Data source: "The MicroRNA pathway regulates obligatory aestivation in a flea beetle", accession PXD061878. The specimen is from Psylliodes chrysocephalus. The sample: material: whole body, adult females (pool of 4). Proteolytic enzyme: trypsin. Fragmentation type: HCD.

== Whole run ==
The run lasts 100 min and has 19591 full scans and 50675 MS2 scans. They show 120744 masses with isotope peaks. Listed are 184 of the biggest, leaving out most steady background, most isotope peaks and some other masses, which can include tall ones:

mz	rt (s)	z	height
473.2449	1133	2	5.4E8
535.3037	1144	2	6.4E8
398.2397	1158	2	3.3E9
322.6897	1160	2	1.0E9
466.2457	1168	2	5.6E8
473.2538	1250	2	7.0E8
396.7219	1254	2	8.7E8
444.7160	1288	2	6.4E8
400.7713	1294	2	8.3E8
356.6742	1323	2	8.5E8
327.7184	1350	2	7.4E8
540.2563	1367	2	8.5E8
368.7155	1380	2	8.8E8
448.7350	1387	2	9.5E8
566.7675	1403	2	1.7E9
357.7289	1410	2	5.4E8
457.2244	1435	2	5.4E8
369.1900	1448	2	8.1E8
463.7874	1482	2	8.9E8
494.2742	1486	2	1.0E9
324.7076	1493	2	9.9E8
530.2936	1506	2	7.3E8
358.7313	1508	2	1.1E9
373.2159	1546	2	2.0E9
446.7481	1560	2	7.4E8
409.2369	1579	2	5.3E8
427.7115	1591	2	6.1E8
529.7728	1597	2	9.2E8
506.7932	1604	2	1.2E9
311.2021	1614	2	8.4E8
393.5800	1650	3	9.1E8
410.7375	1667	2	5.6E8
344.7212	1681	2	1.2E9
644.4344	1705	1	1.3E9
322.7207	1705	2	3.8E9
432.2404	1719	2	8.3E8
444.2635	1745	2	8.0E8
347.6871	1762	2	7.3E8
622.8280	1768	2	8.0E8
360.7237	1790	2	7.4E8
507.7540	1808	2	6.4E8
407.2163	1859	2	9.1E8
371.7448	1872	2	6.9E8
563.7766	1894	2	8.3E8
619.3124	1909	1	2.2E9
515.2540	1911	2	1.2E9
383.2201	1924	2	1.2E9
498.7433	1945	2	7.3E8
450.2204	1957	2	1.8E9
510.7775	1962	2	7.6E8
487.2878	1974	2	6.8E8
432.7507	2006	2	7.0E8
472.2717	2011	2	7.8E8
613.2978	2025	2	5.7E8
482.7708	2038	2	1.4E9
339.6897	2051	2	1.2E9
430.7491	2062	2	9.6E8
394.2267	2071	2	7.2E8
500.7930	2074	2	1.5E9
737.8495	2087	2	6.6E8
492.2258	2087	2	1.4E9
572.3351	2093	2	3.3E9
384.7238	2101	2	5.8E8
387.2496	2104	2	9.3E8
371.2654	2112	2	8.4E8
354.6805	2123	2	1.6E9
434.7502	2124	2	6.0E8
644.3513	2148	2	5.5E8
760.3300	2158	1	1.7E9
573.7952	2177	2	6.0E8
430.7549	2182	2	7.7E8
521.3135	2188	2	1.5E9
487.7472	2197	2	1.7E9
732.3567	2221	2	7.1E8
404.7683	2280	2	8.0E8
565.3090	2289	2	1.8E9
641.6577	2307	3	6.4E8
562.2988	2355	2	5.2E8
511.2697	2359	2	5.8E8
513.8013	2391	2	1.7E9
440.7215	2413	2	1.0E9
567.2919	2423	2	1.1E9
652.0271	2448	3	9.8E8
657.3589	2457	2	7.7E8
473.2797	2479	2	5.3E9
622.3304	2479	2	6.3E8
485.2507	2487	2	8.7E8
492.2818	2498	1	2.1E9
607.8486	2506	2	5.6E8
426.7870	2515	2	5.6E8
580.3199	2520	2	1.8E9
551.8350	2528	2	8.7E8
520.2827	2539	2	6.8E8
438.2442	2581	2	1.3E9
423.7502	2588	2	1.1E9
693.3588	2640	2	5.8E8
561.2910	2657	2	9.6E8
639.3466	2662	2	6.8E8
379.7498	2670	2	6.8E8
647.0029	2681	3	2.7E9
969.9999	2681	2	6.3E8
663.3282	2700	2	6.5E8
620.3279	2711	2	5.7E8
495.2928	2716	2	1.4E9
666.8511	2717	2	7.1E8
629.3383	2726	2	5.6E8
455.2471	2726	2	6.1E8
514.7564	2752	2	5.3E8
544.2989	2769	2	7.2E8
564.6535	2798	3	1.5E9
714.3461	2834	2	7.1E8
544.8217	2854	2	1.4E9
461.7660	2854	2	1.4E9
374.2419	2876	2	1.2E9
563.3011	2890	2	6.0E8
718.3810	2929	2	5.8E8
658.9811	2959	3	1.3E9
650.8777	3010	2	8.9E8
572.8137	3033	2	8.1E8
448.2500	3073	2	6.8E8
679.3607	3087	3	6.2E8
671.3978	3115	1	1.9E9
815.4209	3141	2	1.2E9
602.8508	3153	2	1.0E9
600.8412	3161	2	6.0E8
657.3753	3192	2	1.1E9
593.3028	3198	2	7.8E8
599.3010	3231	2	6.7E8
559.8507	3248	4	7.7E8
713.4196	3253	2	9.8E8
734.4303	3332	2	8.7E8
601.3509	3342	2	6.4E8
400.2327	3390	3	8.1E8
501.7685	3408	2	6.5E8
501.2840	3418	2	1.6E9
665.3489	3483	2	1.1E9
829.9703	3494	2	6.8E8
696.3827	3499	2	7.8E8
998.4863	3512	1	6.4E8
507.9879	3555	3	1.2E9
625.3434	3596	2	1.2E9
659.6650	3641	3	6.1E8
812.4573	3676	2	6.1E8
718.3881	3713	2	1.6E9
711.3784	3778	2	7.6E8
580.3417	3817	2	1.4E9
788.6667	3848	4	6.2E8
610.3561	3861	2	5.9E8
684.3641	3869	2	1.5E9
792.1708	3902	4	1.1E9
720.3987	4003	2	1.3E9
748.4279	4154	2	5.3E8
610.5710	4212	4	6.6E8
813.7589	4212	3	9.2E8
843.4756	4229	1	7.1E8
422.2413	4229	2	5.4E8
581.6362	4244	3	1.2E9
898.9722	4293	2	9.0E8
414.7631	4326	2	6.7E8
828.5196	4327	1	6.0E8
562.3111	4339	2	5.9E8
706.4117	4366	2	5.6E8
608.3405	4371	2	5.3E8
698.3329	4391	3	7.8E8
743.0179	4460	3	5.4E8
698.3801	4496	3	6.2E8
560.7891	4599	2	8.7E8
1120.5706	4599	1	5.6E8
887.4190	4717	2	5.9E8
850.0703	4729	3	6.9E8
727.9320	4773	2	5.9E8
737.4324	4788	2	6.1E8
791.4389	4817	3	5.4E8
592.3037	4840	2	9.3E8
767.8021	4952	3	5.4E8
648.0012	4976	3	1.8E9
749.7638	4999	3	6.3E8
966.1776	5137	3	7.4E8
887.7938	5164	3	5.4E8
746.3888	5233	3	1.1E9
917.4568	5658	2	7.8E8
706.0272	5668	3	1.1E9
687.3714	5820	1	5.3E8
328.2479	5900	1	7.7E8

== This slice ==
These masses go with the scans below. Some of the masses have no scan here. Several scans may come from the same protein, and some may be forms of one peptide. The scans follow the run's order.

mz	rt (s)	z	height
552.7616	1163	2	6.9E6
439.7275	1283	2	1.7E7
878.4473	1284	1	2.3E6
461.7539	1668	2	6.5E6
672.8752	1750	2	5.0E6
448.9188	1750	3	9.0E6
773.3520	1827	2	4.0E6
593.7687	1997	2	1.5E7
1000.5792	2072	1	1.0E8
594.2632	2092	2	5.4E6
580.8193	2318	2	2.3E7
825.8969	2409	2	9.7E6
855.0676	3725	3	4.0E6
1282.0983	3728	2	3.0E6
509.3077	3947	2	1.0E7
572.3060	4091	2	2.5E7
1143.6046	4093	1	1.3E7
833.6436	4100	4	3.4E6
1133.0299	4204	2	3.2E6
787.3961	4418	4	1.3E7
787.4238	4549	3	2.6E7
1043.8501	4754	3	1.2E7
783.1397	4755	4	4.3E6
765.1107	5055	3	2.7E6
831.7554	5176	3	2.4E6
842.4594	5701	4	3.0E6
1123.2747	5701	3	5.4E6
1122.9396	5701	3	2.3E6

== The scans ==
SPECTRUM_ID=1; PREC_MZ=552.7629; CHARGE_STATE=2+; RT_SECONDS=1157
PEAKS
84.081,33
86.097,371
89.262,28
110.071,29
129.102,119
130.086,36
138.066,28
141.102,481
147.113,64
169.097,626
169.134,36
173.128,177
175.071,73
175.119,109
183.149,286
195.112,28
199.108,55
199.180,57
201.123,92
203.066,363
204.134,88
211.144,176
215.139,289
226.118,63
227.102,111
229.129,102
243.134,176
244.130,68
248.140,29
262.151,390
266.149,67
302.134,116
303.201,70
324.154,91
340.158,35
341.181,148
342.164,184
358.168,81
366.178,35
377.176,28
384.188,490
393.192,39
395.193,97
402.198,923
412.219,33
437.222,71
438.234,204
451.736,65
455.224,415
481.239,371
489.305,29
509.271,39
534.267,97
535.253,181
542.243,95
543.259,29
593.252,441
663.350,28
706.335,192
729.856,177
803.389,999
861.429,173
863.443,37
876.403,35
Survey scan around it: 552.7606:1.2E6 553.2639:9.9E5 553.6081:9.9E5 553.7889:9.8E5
Identified fragments:
86.097,Imm-L/I
175.071,a2
175.119,y1
203.066,b2
262.151,y2
302.134,b3
377.176,y3
393.192,y7-H2O²⁺
402.198,y7²⁺
451.736,y8²⁺
542.243,internal PLSED
593.252,y5
706.335,y6
803.389,y7
Shortlist:
- SDVPLSEDSR | 99%

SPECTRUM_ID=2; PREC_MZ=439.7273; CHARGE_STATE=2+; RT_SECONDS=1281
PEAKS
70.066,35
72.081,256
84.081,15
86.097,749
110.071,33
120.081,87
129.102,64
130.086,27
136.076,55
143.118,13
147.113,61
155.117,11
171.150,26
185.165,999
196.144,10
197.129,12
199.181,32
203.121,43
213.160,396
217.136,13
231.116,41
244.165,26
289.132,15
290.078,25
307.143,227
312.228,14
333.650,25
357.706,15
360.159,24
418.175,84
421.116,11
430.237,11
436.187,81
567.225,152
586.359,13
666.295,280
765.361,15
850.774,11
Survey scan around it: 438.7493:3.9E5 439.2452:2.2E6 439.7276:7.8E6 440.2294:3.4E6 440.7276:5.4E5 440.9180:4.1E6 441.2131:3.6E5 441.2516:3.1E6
Identified fragments:
72.081,Imm-V
84.081,Imm-K-NH3
86.097,Imm-L/I
129.102,y1-H2O
130.086,y1-NH3
147.113,y1
185.165,a2
203.121,internal VM-CO
213.160,b2
231.116,internal VM
289.132,y2-H2O
290.078,internal EC(cam)
307.143,y2
312.228,b3
333.650,y5²⁺
360.159,internal VME
418.175,y3-H2O
436.187,y3
567.225,y4
666.295,y5
765.361,y6
Shortlist:
- LVVMEC(cam)K | 99%

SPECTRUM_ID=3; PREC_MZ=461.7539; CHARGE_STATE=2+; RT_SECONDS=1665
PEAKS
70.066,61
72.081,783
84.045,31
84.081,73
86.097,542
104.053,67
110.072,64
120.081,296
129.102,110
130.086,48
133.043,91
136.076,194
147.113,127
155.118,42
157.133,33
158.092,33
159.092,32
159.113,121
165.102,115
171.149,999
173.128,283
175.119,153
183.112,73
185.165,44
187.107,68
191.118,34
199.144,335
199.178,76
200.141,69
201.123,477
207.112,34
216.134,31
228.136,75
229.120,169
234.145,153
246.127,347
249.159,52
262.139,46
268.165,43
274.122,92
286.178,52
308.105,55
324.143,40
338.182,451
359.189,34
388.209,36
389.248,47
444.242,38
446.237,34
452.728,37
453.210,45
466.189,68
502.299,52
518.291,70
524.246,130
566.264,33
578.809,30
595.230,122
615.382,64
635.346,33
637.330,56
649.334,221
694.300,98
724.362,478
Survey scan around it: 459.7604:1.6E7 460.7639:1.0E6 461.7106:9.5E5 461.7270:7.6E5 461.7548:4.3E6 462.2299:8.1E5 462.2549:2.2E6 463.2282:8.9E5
Identified fragments:
72.081,Imm-V
86.097,Imm-L/I
136.076,Imm-Y
158.092,y1-NH3
159.113,internal VS-CO
171.149,a2
173.128,internal SL-CO
175.119,y1
183.112,internal SL-H2O
187.107,internal VS
199.144,b2
201.123,internal SL
268.165,b3-H2O
286.178,b3
338.182,y2
453.210,y3
524.246,y4
637.330,y5
724.362,y6
Shortlist:
- VVSLADYR | 99%

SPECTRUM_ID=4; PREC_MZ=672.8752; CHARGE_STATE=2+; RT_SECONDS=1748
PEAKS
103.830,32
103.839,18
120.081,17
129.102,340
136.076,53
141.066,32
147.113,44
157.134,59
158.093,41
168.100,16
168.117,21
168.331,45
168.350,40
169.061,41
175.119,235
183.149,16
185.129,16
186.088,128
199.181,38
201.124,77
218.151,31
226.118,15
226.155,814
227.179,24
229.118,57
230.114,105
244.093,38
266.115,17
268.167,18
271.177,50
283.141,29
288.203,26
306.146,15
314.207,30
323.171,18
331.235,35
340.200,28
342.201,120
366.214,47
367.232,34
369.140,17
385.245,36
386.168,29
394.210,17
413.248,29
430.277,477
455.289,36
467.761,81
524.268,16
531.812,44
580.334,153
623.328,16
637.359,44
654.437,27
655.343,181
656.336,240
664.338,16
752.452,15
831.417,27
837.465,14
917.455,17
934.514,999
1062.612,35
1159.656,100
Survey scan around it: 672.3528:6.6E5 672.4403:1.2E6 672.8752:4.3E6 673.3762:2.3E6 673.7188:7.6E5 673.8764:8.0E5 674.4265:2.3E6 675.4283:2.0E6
Identified fragments:
136.076,Imm-Y
158.093,a2
169.061,b2-NH3
175.119,y1
186.088,b2
266.115,b3-NH3
283.141,b3
314.207,internal TIV
340.200,internal NPK
394.210,b4-NH3
467.761,y7²⁺
524.268,y3
531.812,y8²⁺
580.334,y9²⁺
623.328,y4
637.359,y10²⁺
837.465,y6
934.514,y7
1062.612,y8
1159.656,y9
Shortlist:
- ANPKPTIVWYR | 99%

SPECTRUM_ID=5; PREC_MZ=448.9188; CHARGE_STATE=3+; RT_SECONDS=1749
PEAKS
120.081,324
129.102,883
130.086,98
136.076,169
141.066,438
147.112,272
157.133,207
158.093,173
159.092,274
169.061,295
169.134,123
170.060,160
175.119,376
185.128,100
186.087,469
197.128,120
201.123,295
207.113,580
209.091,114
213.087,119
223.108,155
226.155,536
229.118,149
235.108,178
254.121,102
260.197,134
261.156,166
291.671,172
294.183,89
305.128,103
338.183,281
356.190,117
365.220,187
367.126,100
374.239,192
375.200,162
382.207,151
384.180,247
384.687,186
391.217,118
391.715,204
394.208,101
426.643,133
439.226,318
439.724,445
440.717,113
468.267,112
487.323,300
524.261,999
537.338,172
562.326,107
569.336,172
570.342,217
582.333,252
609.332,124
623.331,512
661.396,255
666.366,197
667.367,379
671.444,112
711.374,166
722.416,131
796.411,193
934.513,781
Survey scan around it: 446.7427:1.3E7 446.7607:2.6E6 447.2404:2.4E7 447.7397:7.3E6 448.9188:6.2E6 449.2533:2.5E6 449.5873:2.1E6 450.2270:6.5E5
The same neutral mass as scan 4, in a different charge state and at about the same time. Recurring here: that scan's b2, y1, y3, y4 and y7.
Identified fragments:
136.076,Imm-Y
158.093,a2
159.092,Imm-W
169.061,b2-NH3
175.119,y1
186.087,b2
254.121,y3-NH3²⁺
338.183,y2
394.208,b4-NH3
524.261,y3
537.338,internal PKPTI
609.332,b6
623.331,y4
722.416,b7
934.513,y7
Shortlist:
- ANPKPTIVWYR | 99%

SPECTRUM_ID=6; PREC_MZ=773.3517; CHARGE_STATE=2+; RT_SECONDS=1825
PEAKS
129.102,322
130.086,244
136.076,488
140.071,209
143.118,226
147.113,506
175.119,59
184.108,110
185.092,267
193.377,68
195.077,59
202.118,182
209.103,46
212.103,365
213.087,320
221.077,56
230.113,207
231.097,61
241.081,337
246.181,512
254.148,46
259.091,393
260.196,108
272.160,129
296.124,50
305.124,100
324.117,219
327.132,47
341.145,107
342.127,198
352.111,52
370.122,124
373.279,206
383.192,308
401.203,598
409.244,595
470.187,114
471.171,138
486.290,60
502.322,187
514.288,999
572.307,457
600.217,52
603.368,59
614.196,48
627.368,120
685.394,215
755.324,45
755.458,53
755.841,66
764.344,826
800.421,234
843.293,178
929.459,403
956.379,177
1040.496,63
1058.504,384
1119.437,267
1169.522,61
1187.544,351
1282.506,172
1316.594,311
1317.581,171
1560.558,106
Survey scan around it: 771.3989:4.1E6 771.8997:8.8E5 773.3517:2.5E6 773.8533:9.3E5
Identified fragments:
129.102,y1-H2O
130.086,y1-NH3
136.076,Imm-Y
147.113,y1
202.118,a2
212.103,b2-H2O
213.087,b2-NH3
230.113,b2
231.097,internal TE
241.081,internal EE-H2O
246.181,y2
259.091,internal EE
327.132,internal YY
341.145,b3-H2O
342.127,b3-NH3
409.244,y3
470.187,b4-H2O
471.171,b4-NH3
572.307,y4
600.217,b5-NH3
685.394,y5
764.344,precursor-H2O²⁺
800.421,y6
843.293,b7-H2O
929.459,y7
956.379,b8-H2O
1040.496,y8-H2O
1058.504,y8
1119.437,b9-H2O
1187.544,y9
1282.506,b10-H2O
1316.594,y10
Shortlist:
- QTEEEEDIYYVK | 99%

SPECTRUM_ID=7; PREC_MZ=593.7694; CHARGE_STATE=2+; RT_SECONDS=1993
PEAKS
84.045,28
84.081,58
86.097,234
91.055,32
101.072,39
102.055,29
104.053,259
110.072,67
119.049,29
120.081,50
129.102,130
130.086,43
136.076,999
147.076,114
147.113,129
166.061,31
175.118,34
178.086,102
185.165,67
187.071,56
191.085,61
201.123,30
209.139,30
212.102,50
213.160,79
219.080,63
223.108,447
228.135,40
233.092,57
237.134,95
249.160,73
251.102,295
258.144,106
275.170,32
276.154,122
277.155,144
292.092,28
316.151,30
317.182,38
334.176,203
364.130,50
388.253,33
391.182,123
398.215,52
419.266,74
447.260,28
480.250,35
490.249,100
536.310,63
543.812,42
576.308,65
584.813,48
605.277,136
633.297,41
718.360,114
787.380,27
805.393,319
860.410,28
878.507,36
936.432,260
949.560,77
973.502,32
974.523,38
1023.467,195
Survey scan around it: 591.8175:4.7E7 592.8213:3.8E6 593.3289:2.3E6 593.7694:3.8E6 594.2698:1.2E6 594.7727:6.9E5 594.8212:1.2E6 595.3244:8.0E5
Identified fragments:
84.045,Imm-E-H2O
84.081,Imm-K-NH3
86.097,Imm-L/I
102.055,Imm-E
104.053,Imm-M
129.102,y1-H2O
130.086,y1-NH3
136.076,Imm-Y
147.113,y1
191.085,internal SM-CO
201.123,internal SL
219.080,internal SM
223.108,a2
233.092,b2-H2O
251.102,b2
258.144,y2-H2O
276.154,y2
316.151,internal SLD
364.130,b3-H2O
391.182,y3
490.249,y4
605.277,y5
718.360,y6
787.380,y7-H2O
805.393,y7
936.432,y8
1023.467,y9
Shortlist:
- YSMSLDVDEK | 99%

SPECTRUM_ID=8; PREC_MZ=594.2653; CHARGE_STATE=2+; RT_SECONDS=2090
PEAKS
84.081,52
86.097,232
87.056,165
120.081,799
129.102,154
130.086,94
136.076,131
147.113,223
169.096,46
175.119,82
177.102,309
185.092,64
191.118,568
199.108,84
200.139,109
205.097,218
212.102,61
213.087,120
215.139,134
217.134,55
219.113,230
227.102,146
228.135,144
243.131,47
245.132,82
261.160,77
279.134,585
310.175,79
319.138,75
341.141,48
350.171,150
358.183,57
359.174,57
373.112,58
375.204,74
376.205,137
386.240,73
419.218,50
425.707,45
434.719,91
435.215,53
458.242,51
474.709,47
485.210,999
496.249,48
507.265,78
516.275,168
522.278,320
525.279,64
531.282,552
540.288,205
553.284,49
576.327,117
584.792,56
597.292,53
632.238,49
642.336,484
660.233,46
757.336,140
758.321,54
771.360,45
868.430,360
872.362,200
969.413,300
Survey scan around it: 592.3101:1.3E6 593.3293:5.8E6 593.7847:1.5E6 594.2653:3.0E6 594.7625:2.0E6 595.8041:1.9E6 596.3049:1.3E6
Identified fragments:
84.081,Imm-K-NH3
120.081,Imm-F
129.102,y1-H2O
130.086,y1-NH3
136.076,Imm-Y
147.113,y1
191.118,a2
219.113,b2
310.175,y2
485.210,y7²⁺
496.249,y3
757.336,y5
872.362,y6
969.413,y7
Shortlist:
- FAPDC(cam)TWYK | 99%

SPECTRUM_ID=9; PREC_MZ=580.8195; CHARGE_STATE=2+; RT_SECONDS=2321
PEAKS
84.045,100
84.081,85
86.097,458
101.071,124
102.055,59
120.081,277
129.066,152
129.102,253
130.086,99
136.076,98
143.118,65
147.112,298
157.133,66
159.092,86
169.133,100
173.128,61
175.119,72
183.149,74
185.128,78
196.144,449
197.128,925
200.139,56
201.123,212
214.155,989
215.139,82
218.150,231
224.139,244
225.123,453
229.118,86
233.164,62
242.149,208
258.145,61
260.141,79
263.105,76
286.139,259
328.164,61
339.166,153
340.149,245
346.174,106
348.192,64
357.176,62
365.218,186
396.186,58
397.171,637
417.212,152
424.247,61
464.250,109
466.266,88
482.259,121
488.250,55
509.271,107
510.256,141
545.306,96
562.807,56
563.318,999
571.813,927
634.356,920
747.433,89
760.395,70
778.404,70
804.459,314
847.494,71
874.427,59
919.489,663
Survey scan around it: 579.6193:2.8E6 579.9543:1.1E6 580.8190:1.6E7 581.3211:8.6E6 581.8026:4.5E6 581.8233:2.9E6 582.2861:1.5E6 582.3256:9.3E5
Identified fragments:
84.045,Imm-Q-NH3
84.081,Imm-K-NH3
86.097,Imm-L/I
101.071,a1
120.081,Imm-F
129.102,y1-H2O
130.086,y1-NH3
147.112,y1
157.133,internal LA-CO
185.128,internal LA
200.139,y2-H2O
201.123,y2-NH3
214.155,a2
218.150,y2
224.139,b2-H2O
225.123,b2-NH3
229.118,internal ID
242.149,b2
286.139,internal IDG
328.164,internal PTF-H2O
339.166,b3-H2O
340.149,b3-NH3
346.174,internal PTF
348.192,y3-NH3
357.176,b3
365.218,y3
396.186,b4-H2O
397.171,b4-NH3
417.212,internal APTF
466.266,y4
509.271,b5-H2O
510.256,b5-NH3
545.306,y5-H2O
563.318,y5
571.813,precursor-H2O²⁺
634.356,y6
747.433,y7
778.404,b8-H2O
804.459,y8
919.489,y9
Shortlist:
- QIDGLAPTFAK | 99%

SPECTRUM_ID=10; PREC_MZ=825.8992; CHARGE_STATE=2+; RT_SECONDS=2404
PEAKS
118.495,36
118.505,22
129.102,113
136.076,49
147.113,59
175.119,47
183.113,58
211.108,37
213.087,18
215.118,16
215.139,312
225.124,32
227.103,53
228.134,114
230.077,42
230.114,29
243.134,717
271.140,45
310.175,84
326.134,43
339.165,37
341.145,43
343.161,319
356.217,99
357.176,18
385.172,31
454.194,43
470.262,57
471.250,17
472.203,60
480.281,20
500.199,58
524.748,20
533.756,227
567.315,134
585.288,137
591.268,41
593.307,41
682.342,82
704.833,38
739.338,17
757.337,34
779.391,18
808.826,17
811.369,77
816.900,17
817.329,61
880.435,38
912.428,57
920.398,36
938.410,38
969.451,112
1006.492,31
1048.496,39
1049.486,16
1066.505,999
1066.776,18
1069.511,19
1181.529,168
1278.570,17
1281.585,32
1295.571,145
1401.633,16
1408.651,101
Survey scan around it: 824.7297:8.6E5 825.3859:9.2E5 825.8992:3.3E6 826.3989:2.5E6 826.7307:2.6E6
Identified fragments:
129.102,y1-H2O
136.076,Imm-Y
147.113,y1
213.087,internal DP
215.139,a2
225.124,b2-H2O
228.134,internal LN
230.077,internal ND
243.134,b2
310.175,y2
339.165,internal ELN-H2O
343.161,internal LND
356.217,b3
357.176,internal ELN
385.172,internal PGTE
470.262,b4
472.203,internal ELND
480.281,y4
500.199,internal PGTED
524.748,y10-H2O²⁺
533.756,y10²⁺
567.315,y5
585.288,b5
591.268,y11²⁺
682.342,b6
704.833,y13²⁺
912.428,y8
969.451,b9
1048.496,y10-H2O
1049.486,y10-NH3
1066.505,y10
1181.529,y11
1295.571,y12
1408.651,y13
Shortlist:
- LELNDPGTEDSGLYK | 99%

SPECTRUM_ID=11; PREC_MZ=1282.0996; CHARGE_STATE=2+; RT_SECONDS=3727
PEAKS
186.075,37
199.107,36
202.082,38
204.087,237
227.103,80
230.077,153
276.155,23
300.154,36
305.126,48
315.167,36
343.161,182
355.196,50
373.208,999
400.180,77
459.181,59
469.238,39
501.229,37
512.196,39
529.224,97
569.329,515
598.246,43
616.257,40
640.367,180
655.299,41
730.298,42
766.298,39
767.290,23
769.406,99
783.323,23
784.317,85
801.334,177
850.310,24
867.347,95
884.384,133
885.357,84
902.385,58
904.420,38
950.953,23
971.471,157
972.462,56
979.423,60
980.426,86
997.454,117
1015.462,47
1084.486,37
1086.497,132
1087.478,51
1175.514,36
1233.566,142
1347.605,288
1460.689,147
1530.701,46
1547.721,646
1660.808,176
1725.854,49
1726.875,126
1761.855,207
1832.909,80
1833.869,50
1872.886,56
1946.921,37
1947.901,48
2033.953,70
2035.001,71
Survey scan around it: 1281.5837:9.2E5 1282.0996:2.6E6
Identified fragments:
199.107,internal PE-CO
202.082,a2
227.103,internal PE
230.077,b2
276.155,y2
300.154,internal LGE
315.167,a3
343.161,b3
355.196,y3-H2O
373.208,y3
400.180,b4
501.229,a5
512.196,b5-NH3
529.224,b5
569.329,y5
598.246,b6-H2O
616.257,b6
640.367,y6
730.298,b7
769.406,y7
783.323,b8-H2O
784.317,b8-NH3
801.334,b8
884.384,b9-H2O
885.357,b9-NH3
902.385,b9
971.471,y9
997.454,b10-H2O
1015.462,b10
1084.486,b11-H2O
1086.497,y10
1233.566,y11
1347.605,y12
1460.689,y13
1530.701,y14-NH3
1547.721,y14
1660.808,y15
1761.855,y16
1832.909,y17
1946.921,y18
2033.953,y19
Shortlist:
- NDLGESNATISLNFDSDEAPVPEK isolated at M+1 | 99%

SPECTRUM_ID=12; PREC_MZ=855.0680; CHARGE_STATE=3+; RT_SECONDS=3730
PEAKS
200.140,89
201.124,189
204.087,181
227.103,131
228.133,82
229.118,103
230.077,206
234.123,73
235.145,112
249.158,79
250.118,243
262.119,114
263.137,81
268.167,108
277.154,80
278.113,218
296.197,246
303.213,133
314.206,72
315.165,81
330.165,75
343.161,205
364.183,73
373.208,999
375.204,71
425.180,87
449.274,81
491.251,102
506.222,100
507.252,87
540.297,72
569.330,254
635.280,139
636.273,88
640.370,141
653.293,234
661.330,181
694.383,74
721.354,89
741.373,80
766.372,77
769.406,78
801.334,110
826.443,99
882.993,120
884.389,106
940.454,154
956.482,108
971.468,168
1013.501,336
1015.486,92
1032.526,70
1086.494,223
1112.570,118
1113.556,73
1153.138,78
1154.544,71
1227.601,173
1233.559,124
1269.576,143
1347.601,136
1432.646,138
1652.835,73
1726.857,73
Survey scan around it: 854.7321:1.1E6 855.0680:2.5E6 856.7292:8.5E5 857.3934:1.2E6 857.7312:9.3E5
Identified fragments:
230.077,b2
268.167,internal APV
296.197,internal ISL-H2O
314.206,internal ISL
315.165,a3
343.161,b3
373.208,y3
375.204,internal LNF
569.330,y5
640.370,y6
769.406,y7
801.334,b8
971.468,y9
1086.494,y10
1233.559,y11
1347.601,y12
Shortlist:
- NDLGESNATISLNFDSDEAPVPEK isolated at M+1 | 99%

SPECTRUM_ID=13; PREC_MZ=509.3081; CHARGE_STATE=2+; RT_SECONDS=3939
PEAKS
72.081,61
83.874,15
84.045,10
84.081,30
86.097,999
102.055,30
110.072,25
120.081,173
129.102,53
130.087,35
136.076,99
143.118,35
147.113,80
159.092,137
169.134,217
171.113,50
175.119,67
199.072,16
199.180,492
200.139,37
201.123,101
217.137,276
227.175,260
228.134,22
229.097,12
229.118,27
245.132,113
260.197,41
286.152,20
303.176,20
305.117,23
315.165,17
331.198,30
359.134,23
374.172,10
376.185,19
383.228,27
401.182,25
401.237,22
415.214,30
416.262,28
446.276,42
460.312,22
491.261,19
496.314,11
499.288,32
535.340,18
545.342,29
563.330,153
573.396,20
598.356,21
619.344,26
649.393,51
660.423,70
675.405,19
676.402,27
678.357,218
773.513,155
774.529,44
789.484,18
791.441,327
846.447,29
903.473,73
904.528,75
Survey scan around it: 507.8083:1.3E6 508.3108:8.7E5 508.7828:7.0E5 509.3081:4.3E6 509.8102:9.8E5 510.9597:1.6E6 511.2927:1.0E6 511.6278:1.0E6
Identified fragments:
84.045,Imm-Q-NH3
86.097,Imm-L/I
120.081,Imm-F
175.119,y1
199.180,a2
201.123,internal ID-CO
227.175,b2
229.118,internal ID
286.152,y2-NH3
303.176,y2
376.185,internal IDF
416.262,y3
563.330,y4
678.357,y5
791.441,y6
904.528,y7
Shortlist:
- LLIDFLQR | 99%

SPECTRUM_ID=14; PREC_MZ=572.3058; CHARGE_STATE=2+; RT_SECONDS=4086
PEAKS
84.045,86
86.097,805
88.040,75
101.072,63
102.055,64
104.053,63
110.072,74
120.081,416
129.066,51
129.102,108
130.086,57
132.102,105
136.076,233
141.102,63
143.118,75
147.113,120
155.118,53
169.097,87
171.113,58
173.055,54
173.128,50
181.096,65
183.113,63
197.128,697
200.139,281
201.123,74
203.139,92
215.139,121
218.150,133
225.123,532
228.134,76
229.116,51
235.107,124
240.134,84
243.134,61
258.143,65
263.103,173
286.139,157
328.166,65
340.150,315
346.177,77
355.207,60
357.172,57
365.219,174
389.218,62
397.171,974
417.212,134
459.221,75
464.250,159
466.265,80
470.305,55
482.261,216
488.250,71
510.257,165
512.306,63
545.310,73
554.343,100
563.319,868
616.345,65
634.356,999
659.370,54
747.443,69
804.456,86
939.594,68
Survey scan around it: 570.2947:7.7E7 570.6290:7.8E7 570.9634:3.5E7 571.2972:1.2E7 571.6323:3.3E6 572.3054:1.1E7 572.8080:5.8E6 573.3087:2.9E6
Compared with scan 9, the neutral mass is about 17.03 Da lighter. Recurring here: that scan's y1, y2, y3, y4, y5, y6, y7 and y8. Moved by the same mass: scan 9's b2 to 225.123, b3 to 340.150.
Identified fragments:
84.045,a1
86.097,Imm-L/I
88.040,Imm-D
101.072,Imm-Q
120.081,Imm-F
129.102,y1-H2O
130.086,y1-NH3
141.102,internal AP-CO
143.118,internal GL-CO
147.113,y1
169.097,internal AP
171.113,internal GL
173.055,internal DG
197.128,a2
200.139,y2-H2O
201.123,y2-NH3
218.150,y2
225.123,b2
229.116,internal ID
286.139,internal IDG
328.166,internal PTF-H2O
340.150,b3
346.177,internal PTF
365.219,y3
397.171,b4
417.212,internal APTF
466.265,y4
482.261,a5
510.257,b5
545.310,y5-H2O
563.319,y5
616.345,y6-H2O
634.356,y6
747.443,y7
804.456,y8
Shortlist:
- (pyro)-QIDGLAPTFAK | 99%

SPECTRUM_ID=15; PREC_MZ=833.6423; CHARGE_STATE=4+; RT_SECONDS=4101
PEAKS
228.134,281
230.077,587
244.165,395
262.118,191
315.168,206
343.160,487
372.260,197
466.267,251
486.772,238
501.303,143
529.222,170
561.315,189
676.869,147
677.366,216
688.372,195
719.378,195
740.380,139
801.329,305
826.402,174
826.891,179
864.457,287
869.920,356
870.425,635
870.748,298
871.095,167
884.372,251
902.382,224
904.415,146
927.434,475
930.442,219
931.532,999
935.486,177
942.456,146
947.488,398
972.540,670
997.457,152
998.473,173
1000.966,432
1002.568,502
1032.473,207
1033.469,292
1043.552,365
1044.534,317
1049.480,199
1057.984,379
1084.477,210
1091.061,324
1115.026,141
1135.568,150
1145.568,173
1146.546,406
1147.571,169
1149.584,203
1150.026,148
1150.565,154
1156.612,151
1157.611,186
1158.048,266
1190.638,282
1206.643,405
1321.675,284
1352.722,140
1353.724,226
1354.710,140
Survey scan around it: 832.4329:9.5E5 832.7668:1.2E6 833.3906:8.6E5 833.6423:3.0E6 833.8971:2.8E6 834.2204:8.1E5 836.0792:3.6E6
Identified fragments:
228.134,internal LN
230.077,b2
244.165,y2
262.118,internal NF
315.168,a3
343.160,b3
372.260,y3
466.267,y8²⁺
501.303,y4
529.222,b5
740.380,y14²⁺
801.329,b8
826.402,y16²⁺
869.920,y17²⁺
870.425,y17²⁺ isotope
884.372,b9-H2O
902.382,b9
927.434,y18²⁺
931.532,y8
997.457,b10-H2O
1000.966,y19²⁺
1002.568,y9
1049.480,y20-NH3²⁺
1057.984,y20²⁺
1084.477,b11-H2O
1158.048,y22²⁺
1206.643,y11
1321.675,y12
Shortlist:
- NDLGESNATISLNFDSGDSADGFAPSFVEKPK isolated at M+2 | 99%

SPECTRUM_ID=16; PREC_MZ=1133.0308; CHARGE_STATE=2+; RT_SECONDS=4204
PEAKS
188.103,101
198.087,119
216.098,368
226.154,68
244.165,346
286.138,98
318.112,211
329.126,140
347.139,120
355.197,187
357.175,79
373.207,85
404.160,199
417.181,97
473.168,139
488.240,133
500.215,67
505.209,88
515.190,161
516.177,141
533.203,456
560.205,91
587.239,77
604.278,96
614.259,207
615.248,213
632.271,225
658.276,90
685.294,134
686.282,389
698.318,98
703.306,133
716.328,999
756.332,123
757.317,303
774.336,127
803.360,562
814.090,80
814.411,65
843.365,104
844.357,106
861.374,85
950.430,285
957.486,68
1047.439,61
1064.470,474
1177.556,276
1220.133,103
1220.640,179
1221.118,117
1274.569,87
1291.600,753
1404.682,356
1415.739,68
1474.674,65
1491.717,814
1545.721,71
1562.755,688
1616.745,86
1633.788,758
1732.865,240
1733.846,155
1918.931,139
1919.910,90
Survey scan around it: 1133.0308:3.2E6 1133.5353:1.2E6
Identified fragments:
188.103,a2
198.087,b2-H2O
216.098,b2
226.154,y2-H2O
244.165,y2
286.138,internal GEV
318.112,internal MGE
329.126,b3-H2O
347.139,b3
355.197,y3-H2O
357.175,internal GEVA
373.207,y3
404.160,b4
417.181,internal MGEV
473.168,internal PMDE
488.240,y4
505.209,a5
515.190,b5-H2O
516.177,b5-NH3
533.203,b5
604.278,a6
614.259,b6-H2O
615.248,b6-NH3
632.271,b6
685.294,b7-H2O
686.282,b7-NH3
698.318,y6-H2O
703.306,b7
716.328,y6
756.332,b8-H2O
757.317,b8-NH3
803.360,y7
843.365,b9-H2O
844.357,b9-NH3
861.374,b9
950.430,y8
1047.439,y9-NH3
1064.470,y9
1177.556,y10
1274.569,y11-NH3
1291.600,y11
1404.682,y12
1491.717,y13
1545.721,y14-NH3
1562.755,y14
1633.788,y15
1732.865,y16
1918.931,y18
Shortlist:
- NTMGEVAASINLNFSPMDEPK | 99%

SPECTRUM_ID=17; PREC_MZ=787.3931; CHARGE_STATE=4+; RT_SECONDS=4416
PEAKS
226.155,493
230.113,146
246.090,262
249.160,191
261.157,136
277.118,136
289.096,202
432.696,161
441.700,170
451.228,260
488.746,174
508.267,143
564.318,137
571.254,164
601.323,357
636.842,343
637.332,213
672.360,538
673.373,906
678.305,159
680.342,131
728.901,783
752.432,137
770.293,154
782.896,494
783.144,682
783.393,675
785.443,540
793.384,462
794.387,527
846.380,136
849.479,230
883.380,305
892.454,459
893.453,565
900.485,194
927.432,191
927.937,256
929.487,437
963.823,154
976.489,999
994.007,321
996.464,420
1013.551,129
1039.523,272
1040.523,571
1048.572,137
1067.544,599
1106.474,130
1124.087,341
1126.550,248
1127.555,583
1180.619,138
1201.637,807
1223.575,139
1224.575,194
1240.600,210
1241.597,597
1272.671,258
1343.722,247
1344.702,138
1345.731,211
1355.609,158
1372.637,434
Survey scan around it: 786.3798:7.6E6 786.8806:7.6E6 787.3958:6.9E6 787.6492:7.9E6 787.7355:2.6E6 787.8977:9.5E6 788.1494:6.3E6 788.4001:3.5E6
Identified fragments:
226.155,internal PK
230.113,a2
261.157,internal IF
277.118,internal FE
289.096,internal C(cam)Q
441.700,b8-H2O²⁺
488.746,y7²⁺
508.267,y3
601.323,y9²⁺
636.842,y10²⁺
672.360,y11²⁺
728.901,y12²⁺
770.293,b7-NH3
782.896,precursor-H2O⁴⁺
783.144,precursor-NH3⁴⁺
783.393,precursor-NH3⁴⁺ isotope
785.443,y13²⁺
849.479,y14²⁺
883.380,b8-NH3
929.487,y15²⁺
963.823,y24³⁺
976.489,y7
994.007,y16²⁺
996.464,b9-NH3
1067.544,y17²⁺
1124.087,y18²⁺
1180.619,y19²⁺
1201.637,y9
1272.671,y10
1343.722,y11
Shortlist:
- QEDDGNKLIFEC(cam)QLLAAPKPEIEWFR | 99%

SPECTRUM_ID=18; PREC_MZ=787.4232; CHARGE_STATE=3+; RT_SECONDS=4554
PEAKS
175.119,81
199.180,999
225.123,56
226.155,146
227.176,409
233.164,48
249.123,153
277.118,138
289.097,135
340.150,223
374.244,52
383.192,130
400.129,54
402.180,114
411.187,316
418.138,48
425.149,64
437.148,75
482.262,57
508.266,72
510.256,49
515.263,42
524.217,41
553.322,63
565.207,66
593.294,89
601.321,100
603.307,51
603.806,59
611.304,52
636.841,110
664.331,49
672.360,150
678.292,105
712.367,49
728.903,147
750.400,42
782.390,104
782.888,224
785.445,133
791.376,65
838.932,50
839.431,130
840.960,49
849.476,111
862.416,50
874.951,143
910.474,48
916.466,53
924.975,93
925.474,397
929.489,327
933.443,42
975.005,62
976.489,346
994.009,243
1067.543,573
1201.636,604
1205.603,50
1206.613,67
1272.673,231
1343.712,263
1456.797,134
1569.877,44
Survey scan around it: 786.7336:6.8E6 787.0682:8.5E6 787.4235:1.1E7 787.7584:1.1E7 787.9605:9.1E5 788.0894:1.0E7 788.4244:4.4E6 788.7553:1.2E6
Against scan 17, this peptide measures about 786.30 Da lighter. Recurring here: that scan's y11, y11²⁺, y12²⁺, y13²⁺, y14²⁺, y15²⁺, y16²⁺ and y17²⁺.
Identified fragments:
175.119,y1
199.180,a2
226.155,internal PK
227.176,b2
249.123,internal FE-CO
277.118,internal FE
289.097,internal C(cam)Q
374.244,b3
400.129,internal EC(cam)Q-H2O
402.180,internal C(cam)QL
418.138,internal EC(cam)Q
437.148,internal FEC(cam)
508.266,y3
515.263,internal C(cam)QLL
565.207,internal FEC(cam)Q
601.321,y9²⁺
636.841,y10²⁺
672.360,y11²⁺
728.903,y12²⁺
750.400,y5
785.445,y13²⁺
791.376,b6
840.960,y14-NH3²⁺
849.476,y14²⁺
862.416,y6-NH3
929.489,y15²⁺
976.489,y7
994.009,y16²⁺
1067.543,y17²⁺
1201.636,y9
1272.673,y10
1343.712,y11
1456.797,y12
1569.877,y13
Shortlist:
- LIFEC(cam)QLLAAPKPEIEWFR | 99%

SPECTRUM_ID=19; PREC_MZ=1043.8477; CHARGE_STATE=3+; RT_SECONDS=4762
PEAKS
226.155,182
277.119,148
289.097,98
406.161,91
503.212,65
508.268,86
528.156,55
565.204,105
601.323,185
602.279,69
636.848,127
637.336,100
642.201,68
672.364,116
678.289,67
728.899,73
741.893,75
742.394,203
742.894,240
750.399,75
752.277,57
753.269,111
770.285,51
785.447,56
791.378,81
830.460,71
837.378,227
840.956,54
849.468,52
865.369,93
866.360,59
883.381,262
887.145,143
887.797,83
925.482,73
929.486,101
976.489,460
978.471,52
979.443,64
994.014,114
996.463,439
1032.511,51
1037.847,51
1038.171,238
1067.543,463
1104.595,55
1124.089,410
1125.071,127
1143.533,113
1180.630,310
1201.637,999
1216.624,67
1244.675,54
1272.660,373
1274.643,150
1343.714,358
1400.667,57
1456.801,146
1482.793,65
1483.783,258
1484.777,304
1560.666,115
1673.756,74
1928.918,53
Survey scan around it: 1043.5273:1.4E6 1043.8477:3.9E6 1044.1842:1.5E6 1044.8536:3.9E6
Relative to scan 17, this peptide measures about 17.02 Da lighter. The peaks in common include scan 17's y12²⁺, y13²⁺, y14²⁺, y15²⁺, y16²⁺, y17²⁺, y18²⁺ and y19²⁺.
Identified fragments:
226.155,internal PK
277.119,internal FE
289.097,internal C(cam)Q
508.268,y3
528.156,b5
565.204,internal FEC(cam)Q
601.323,y9²⁺
636.848,y10²⁺
642.201,b6
672.364,y11²⁺
728.899,y12²⁺
750.399,y5
752.277,b7-H2O
753.269,b7-NH3
770.285,b7
785.447,y13²⁺
837.378,b14²⁺
840.956,y14-NH3²⁺
849.468,y14²⁺
865.369,b8-H2O
866.360,b8-NH3
883.381,b8
925.482,y23³⁺
929.486,y15²⁺
976.489,y7
979.443,b9-NH3
994.014,y16²⁺
996.463,b9
1037.847,precursor-H2O³⁺
1038.171,precursor-NH3³⁺
1067.543,y17²⁺
1104.595,y8
1124.089,y18²⁺
1143.533,b10
1180.630,y19²⁺
1201.637,y9
1244.675,y20²⁺
1272.660,y10
1343.714,y11
1456.801,y12
1560.666,b13
1673.756,b14
1928.918,b17
Shortlist:
- (pyro)-QEDDGNKLIFEC(cam)QLLAAPKPEIEWFR | 99%

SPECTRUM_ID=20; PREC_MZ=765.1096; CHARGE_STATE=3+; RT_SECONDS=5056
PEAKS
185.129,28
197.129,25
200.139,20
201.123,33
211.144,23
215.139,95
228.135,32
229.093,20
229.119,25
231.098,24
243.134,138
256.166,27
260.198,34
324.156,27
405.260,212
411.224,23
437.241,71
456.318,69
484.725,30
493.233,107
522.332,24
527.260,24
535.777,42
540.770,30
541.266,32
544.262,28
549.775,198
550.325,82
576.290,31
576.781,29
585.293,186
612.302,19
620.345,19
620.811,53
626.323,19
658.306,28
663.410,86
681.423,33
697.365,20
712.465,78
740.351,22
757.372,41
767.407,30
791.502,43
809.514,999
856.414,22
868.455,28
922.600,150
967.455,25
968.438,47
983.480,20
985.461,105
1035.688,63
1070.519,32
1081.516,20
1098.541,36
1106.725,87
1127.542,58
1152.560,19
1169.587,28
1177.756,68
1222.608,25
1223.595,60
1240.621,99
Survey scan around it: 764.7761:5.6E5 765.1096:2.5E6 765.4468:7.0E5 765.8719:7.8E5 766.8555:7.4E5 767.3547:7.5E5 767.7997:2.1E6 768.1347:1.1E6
Identified fragments:
260.198,y2
456.318,y4
Shortlist:
- NTLGELNANLTLNIEIIPVIK isolated at M+1 | 30%

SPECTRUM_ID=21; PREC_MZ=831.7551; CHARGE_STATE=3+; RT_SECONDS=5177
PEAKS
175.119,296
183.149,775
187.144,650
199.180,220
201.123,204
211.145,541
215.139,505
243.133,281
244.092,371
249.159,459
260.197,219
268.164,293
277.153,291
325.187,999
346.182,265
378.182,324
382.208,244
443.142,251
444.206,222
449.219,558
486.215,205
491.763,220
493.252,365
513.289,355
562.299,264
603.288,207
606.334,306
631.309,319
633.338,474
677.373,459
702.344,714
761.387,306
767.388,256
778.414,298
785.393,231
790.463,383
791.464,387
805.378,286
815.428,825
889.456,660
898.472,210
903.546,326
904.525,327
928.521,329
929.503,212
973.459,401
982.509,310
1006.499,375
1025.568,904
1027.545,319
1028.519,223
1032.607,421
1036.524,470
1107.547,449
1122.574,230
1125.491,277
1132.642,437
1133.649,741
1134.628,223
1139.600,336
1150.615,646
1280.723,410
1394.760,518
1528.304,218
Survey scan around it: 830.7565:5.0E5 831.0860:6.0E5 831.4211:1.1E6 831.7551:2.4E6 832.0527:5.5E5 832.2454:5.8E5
Identified fragments:
249.159,a2
277.153,b2
325.187,internal PLN
513.289,y9²⁺
631.309,y5
702.344,y6
767.388,b6
815.428,y7
928.521,y8
1025.568,y9
1122.574,y10-NH3
1125.491,b9-H2O
1139.600,y10
Shortlist:
- LYTFLEC(cam)DTPLNPLLASYFSK isolated at M+1 | 90%

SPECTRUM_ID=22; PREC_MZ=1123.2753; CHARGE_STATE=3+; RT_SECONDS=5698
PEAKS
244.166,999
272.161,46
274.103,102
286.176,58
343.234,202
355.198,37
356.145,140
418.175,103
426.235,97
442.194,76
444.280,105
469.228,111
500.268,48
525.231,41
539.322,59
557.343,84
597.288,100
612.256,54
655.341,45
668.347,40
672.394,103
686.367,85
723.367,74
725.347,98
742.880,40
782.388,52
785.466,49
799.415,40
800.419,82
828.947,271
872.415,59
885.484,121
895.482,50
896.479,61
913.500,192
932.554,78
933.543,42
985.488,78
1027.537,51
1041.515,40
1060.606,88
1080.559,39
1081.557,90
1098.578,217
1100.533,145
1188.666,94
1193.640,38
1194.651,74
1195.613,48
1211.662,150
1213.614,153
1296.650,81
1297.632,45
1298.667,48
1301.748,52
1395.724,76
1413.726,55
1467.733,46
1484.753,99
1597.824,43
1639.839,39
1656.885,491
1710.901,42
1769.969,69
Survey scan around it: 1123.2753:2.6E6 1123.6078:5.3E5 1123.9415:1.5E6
Identified fragments:
244.166,y2
272.161,b3
274.103,internal SEG
286.176,internal ALT
343.234,y3
355.198,b4-H2O
356.145,internal PEE
426.235,b5-H2O
444.280,y4
469.228,internal LPEE
539.322,b6-H2O
597.288,internal PEELQ
672.394,y6
686.367,b7
725.347,internal PEELQQ
800.419,b8
828.947,y14²⁺
885.484,y15²⁺
895.482,b9-H2O
896.479,b9-NH3
913.500,b9
932.554,y8
1027.537,b10
1060.606,y9
1080.559,b11-H2O
1081.557,b11-NH3
1098.578,b11
1188.666,y10
1193.640,b12-H2O
1194.651,b12-NH3
1211.662,b12
1301.748,y11
1467.733,b15-NH3
1484.753,b15
1639.839,y14-NH3
1656.885,y14
1769.969,y15
Shortlist:
- SALTALENINAISEGILPEELQQFLDITVPK isolated at M+1 | 99%

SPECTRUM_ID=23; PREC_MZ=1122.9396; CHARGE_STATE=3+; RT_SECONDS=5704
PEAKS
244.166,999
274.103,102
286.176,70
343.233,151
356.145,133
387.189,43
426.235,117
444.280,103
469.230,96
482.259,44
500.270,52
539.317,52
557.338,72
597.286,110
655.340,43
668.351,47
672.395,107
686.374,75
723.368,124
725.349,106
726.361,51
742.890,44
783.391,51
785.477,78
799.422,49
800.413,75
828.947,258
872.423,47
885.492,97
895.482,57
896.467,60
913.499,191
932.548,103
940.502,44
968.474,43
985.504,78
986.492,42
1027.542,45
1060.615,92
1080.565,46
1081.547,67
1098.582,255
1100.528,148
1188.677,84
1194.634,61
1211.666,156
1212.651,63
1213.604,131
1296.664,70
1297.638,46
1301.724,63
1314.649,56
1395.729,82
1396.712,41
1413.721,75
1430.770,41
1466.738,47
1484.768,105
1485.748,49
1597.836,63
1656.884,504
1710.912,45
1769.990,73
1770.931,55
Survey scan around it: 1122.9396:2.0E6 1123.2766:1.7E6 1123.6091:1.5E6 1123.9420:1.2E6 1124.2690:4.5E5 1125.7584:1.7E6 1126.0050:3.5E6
Identified fragments:
244.166,y2
274.103,internal SEG
286.176,internal ALT
343.233,y3
356.145,internal PEE
387.189,internal ISEG
426.235,b5-H2O
444.280,y4
469.230,internal LPEE
539.317,b6-H2O
557.338,b6
597.286,internal PEELQ
668.351,b7-H2O
672.395,y6
686.374,b7
725.349,internal PEELQQ
783.391,b8-NH3
785.477,y7
800.413,b8
828.947,y14²⁺
885.492,y15²⁺
895.482,b9-H2O
896.467,b9-NH3
913.499,b9
932.548,y8
1027.542,b10
1060.615,y9
1080.565,b11-H2O
1081.547,b11-NH3
1098.582,b11
1188.677,y10
1194.634,b12-NH3
1211.666,b12
1301.724,y11
1396.712,y25-H2O²⁺
1430.770,y12
1466.738,b15-H2O
1484.768,b15
1597.836,b16
1656.884,y14
1710.912,b17
1769.990,y15
Shortlist:
- SALTALENINAISEGILPEELQQFLDITVPK | 99%

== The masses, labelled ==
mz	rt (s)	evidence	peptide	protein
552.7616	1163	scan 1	SDVPLSEDSR	non-specific serine/threonine protein kinase (A0A9P0CR31)
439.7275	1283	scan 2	LVVMEC(cam)K	non-specific serine/threonine protein kinase (A0A9P0CR31)
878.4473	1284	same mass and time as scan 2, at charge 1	LVVMEC(cam)K	non-specific serine/threonine protein kinase (A0A9P0CR31)
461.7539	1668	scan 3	VVSLADYR	Nucleolar protein 56 (A0A9P0CQ90)
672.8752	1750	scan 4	ANPKPTIVWYR	non-specific serine/threonine protein kinase (A0A9P0CR31)
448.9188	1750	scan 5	ANPKPTIVWYR	non-specific serine/threonine protein kinase (A0A9P0CR31)
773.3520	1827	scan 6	QTEEEEDIYYVK	non-specific serine/threonine protein kinase (A0A9P0CR31)
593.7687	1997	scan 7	YSMSLDVDEK	non-specific serine/threonine protein kinase (A0A9P0CR31)
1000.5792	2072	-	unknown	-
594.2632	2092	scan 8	FAPDC(cam)TWYK	non-specific serine/threonine protein kinase (A0A9P0CR31)
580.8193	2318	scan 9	QIDGLAPTFAK	non-specific serine/threonine protein kinase (A0A9P0CR31)
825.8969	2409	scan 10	LELNDPGTEDSGLYK	non-specific serine/threonine protein kinase (A0A9P0CR31)
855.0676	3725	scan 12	NDLGESNATISLNFDSDEAPVPEK isolated at M+1	non-specific serine/threonine protein kinase (A0A9P0CR31)
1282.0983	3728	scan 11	NDLGESNATISLNFDSDEAPVPEK isolated at M+1	non-specific serine/threonine protein kinase (A0A9P0CR31)
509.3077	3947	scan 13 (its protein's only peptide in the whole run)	LLIDFLQR	Serine/threonine-protein phosphatase 6 regulatory subunit 3 (A0A9P0CJE1) (rests on one peptide)
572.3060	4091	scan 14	(pyro)-QIDGLAPTFAK	non-specific serine/threonine protein kinase (A0A9P0CR31)
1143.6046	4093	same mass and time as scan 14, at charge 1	(pyro)-QIDGLAPTFAK	non-specific serine/threonine protein kinase (A0A9P0CR31)
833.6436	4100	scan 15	NDLGESNATISLNFDSGDSADGFAPSFVEKPK isolated at M+2	a variant or close relative of non-specific serine/threonine protein kinase (A0A9P0CR31)
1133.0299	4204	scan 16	NTMGEVAASINLNFSPMDEPK	non-specific serine/threonine protein kinase (A0A9P0CR31)
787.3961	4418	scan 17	QEDDGNKLIFEC(cam)QLLAAPKPEIEWFR	non-specific serine/threonine protein kinase (A0A9P0CR31)
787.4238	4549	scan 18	LIFEC(cam)QLLAAPKPEIEWFR	non-specific serine/threonine protein kinase (A0A9P0CR31)
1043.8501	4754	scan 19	(pyro)-QEDDGNKLIFEC(cam)QLLAAPKPEIEWFR	non-specific serine/threonine protein kinase (A0A9P0CR31)
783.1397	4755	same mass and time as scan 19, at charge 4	(pyro)-QEDDGNKLIFEC(cam)QLLAAPKPEIEWFR	non-specific serine/threonine protein kinase (A0A9P0CR31)
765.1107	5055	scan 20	NTLGELNANLTLNIEIIPVIK isolated at M+1 (only a guess)	non-specific serine/threonine protein kinase (A0A9P0CR31), if the peptide is right
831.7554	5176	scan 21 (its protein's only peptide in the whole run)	LYTFLEC(cam)DTPLNPLLASYFSK isolated at M+1	Serine/threonine-protein phosphatase 6 regulatory subunit 3 (A0A9P0CJE1) (rests on one peptide)
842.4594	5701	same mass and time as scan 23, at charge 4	SALTALENINAISEGILPEELQQFLDITVPK	Nucleolar protein 56 (A0A9P0CQ90)
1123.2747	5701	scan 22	SALTALENINAISEGILPEELQQFLDITVPK isolated at M+1	Nucleolar protein 56 (A0A9P0CQ90)
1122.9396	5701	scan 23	SALTALENINAISEGILPEELQQFLDITVPK	Nucleolar protein 56 (A0A9P0CQ90)

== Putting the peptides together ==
- Scans 1, 2, 4, 5, 6, 7, 8, 9, 10, 11, 12, 14, 15, 16, 17, 18 and 19: 13 peptides of non-specific serine/threonine protein kinase (PSYICH_LOCUS4557, A0A9P0CR31) or of its close relatives. Scan 20 may belong here too.
- Scans 3, 22 and 23: 2 peptides of Nucleolar protein 56 (PSYICH_LOCUS4104, A0A9P0CQ90). These scans cover residues 56-86 and 273-280 of its 539 residues.
- Scans 13 and 21: 2 peptides of Serine/threonine-protein phosphatase 6 regulatory subunit 3 (PSYICH_LOCUS2349, A0A9P0CJE1). These scans cover residues 43-50 and 106-126 of its 842 residues.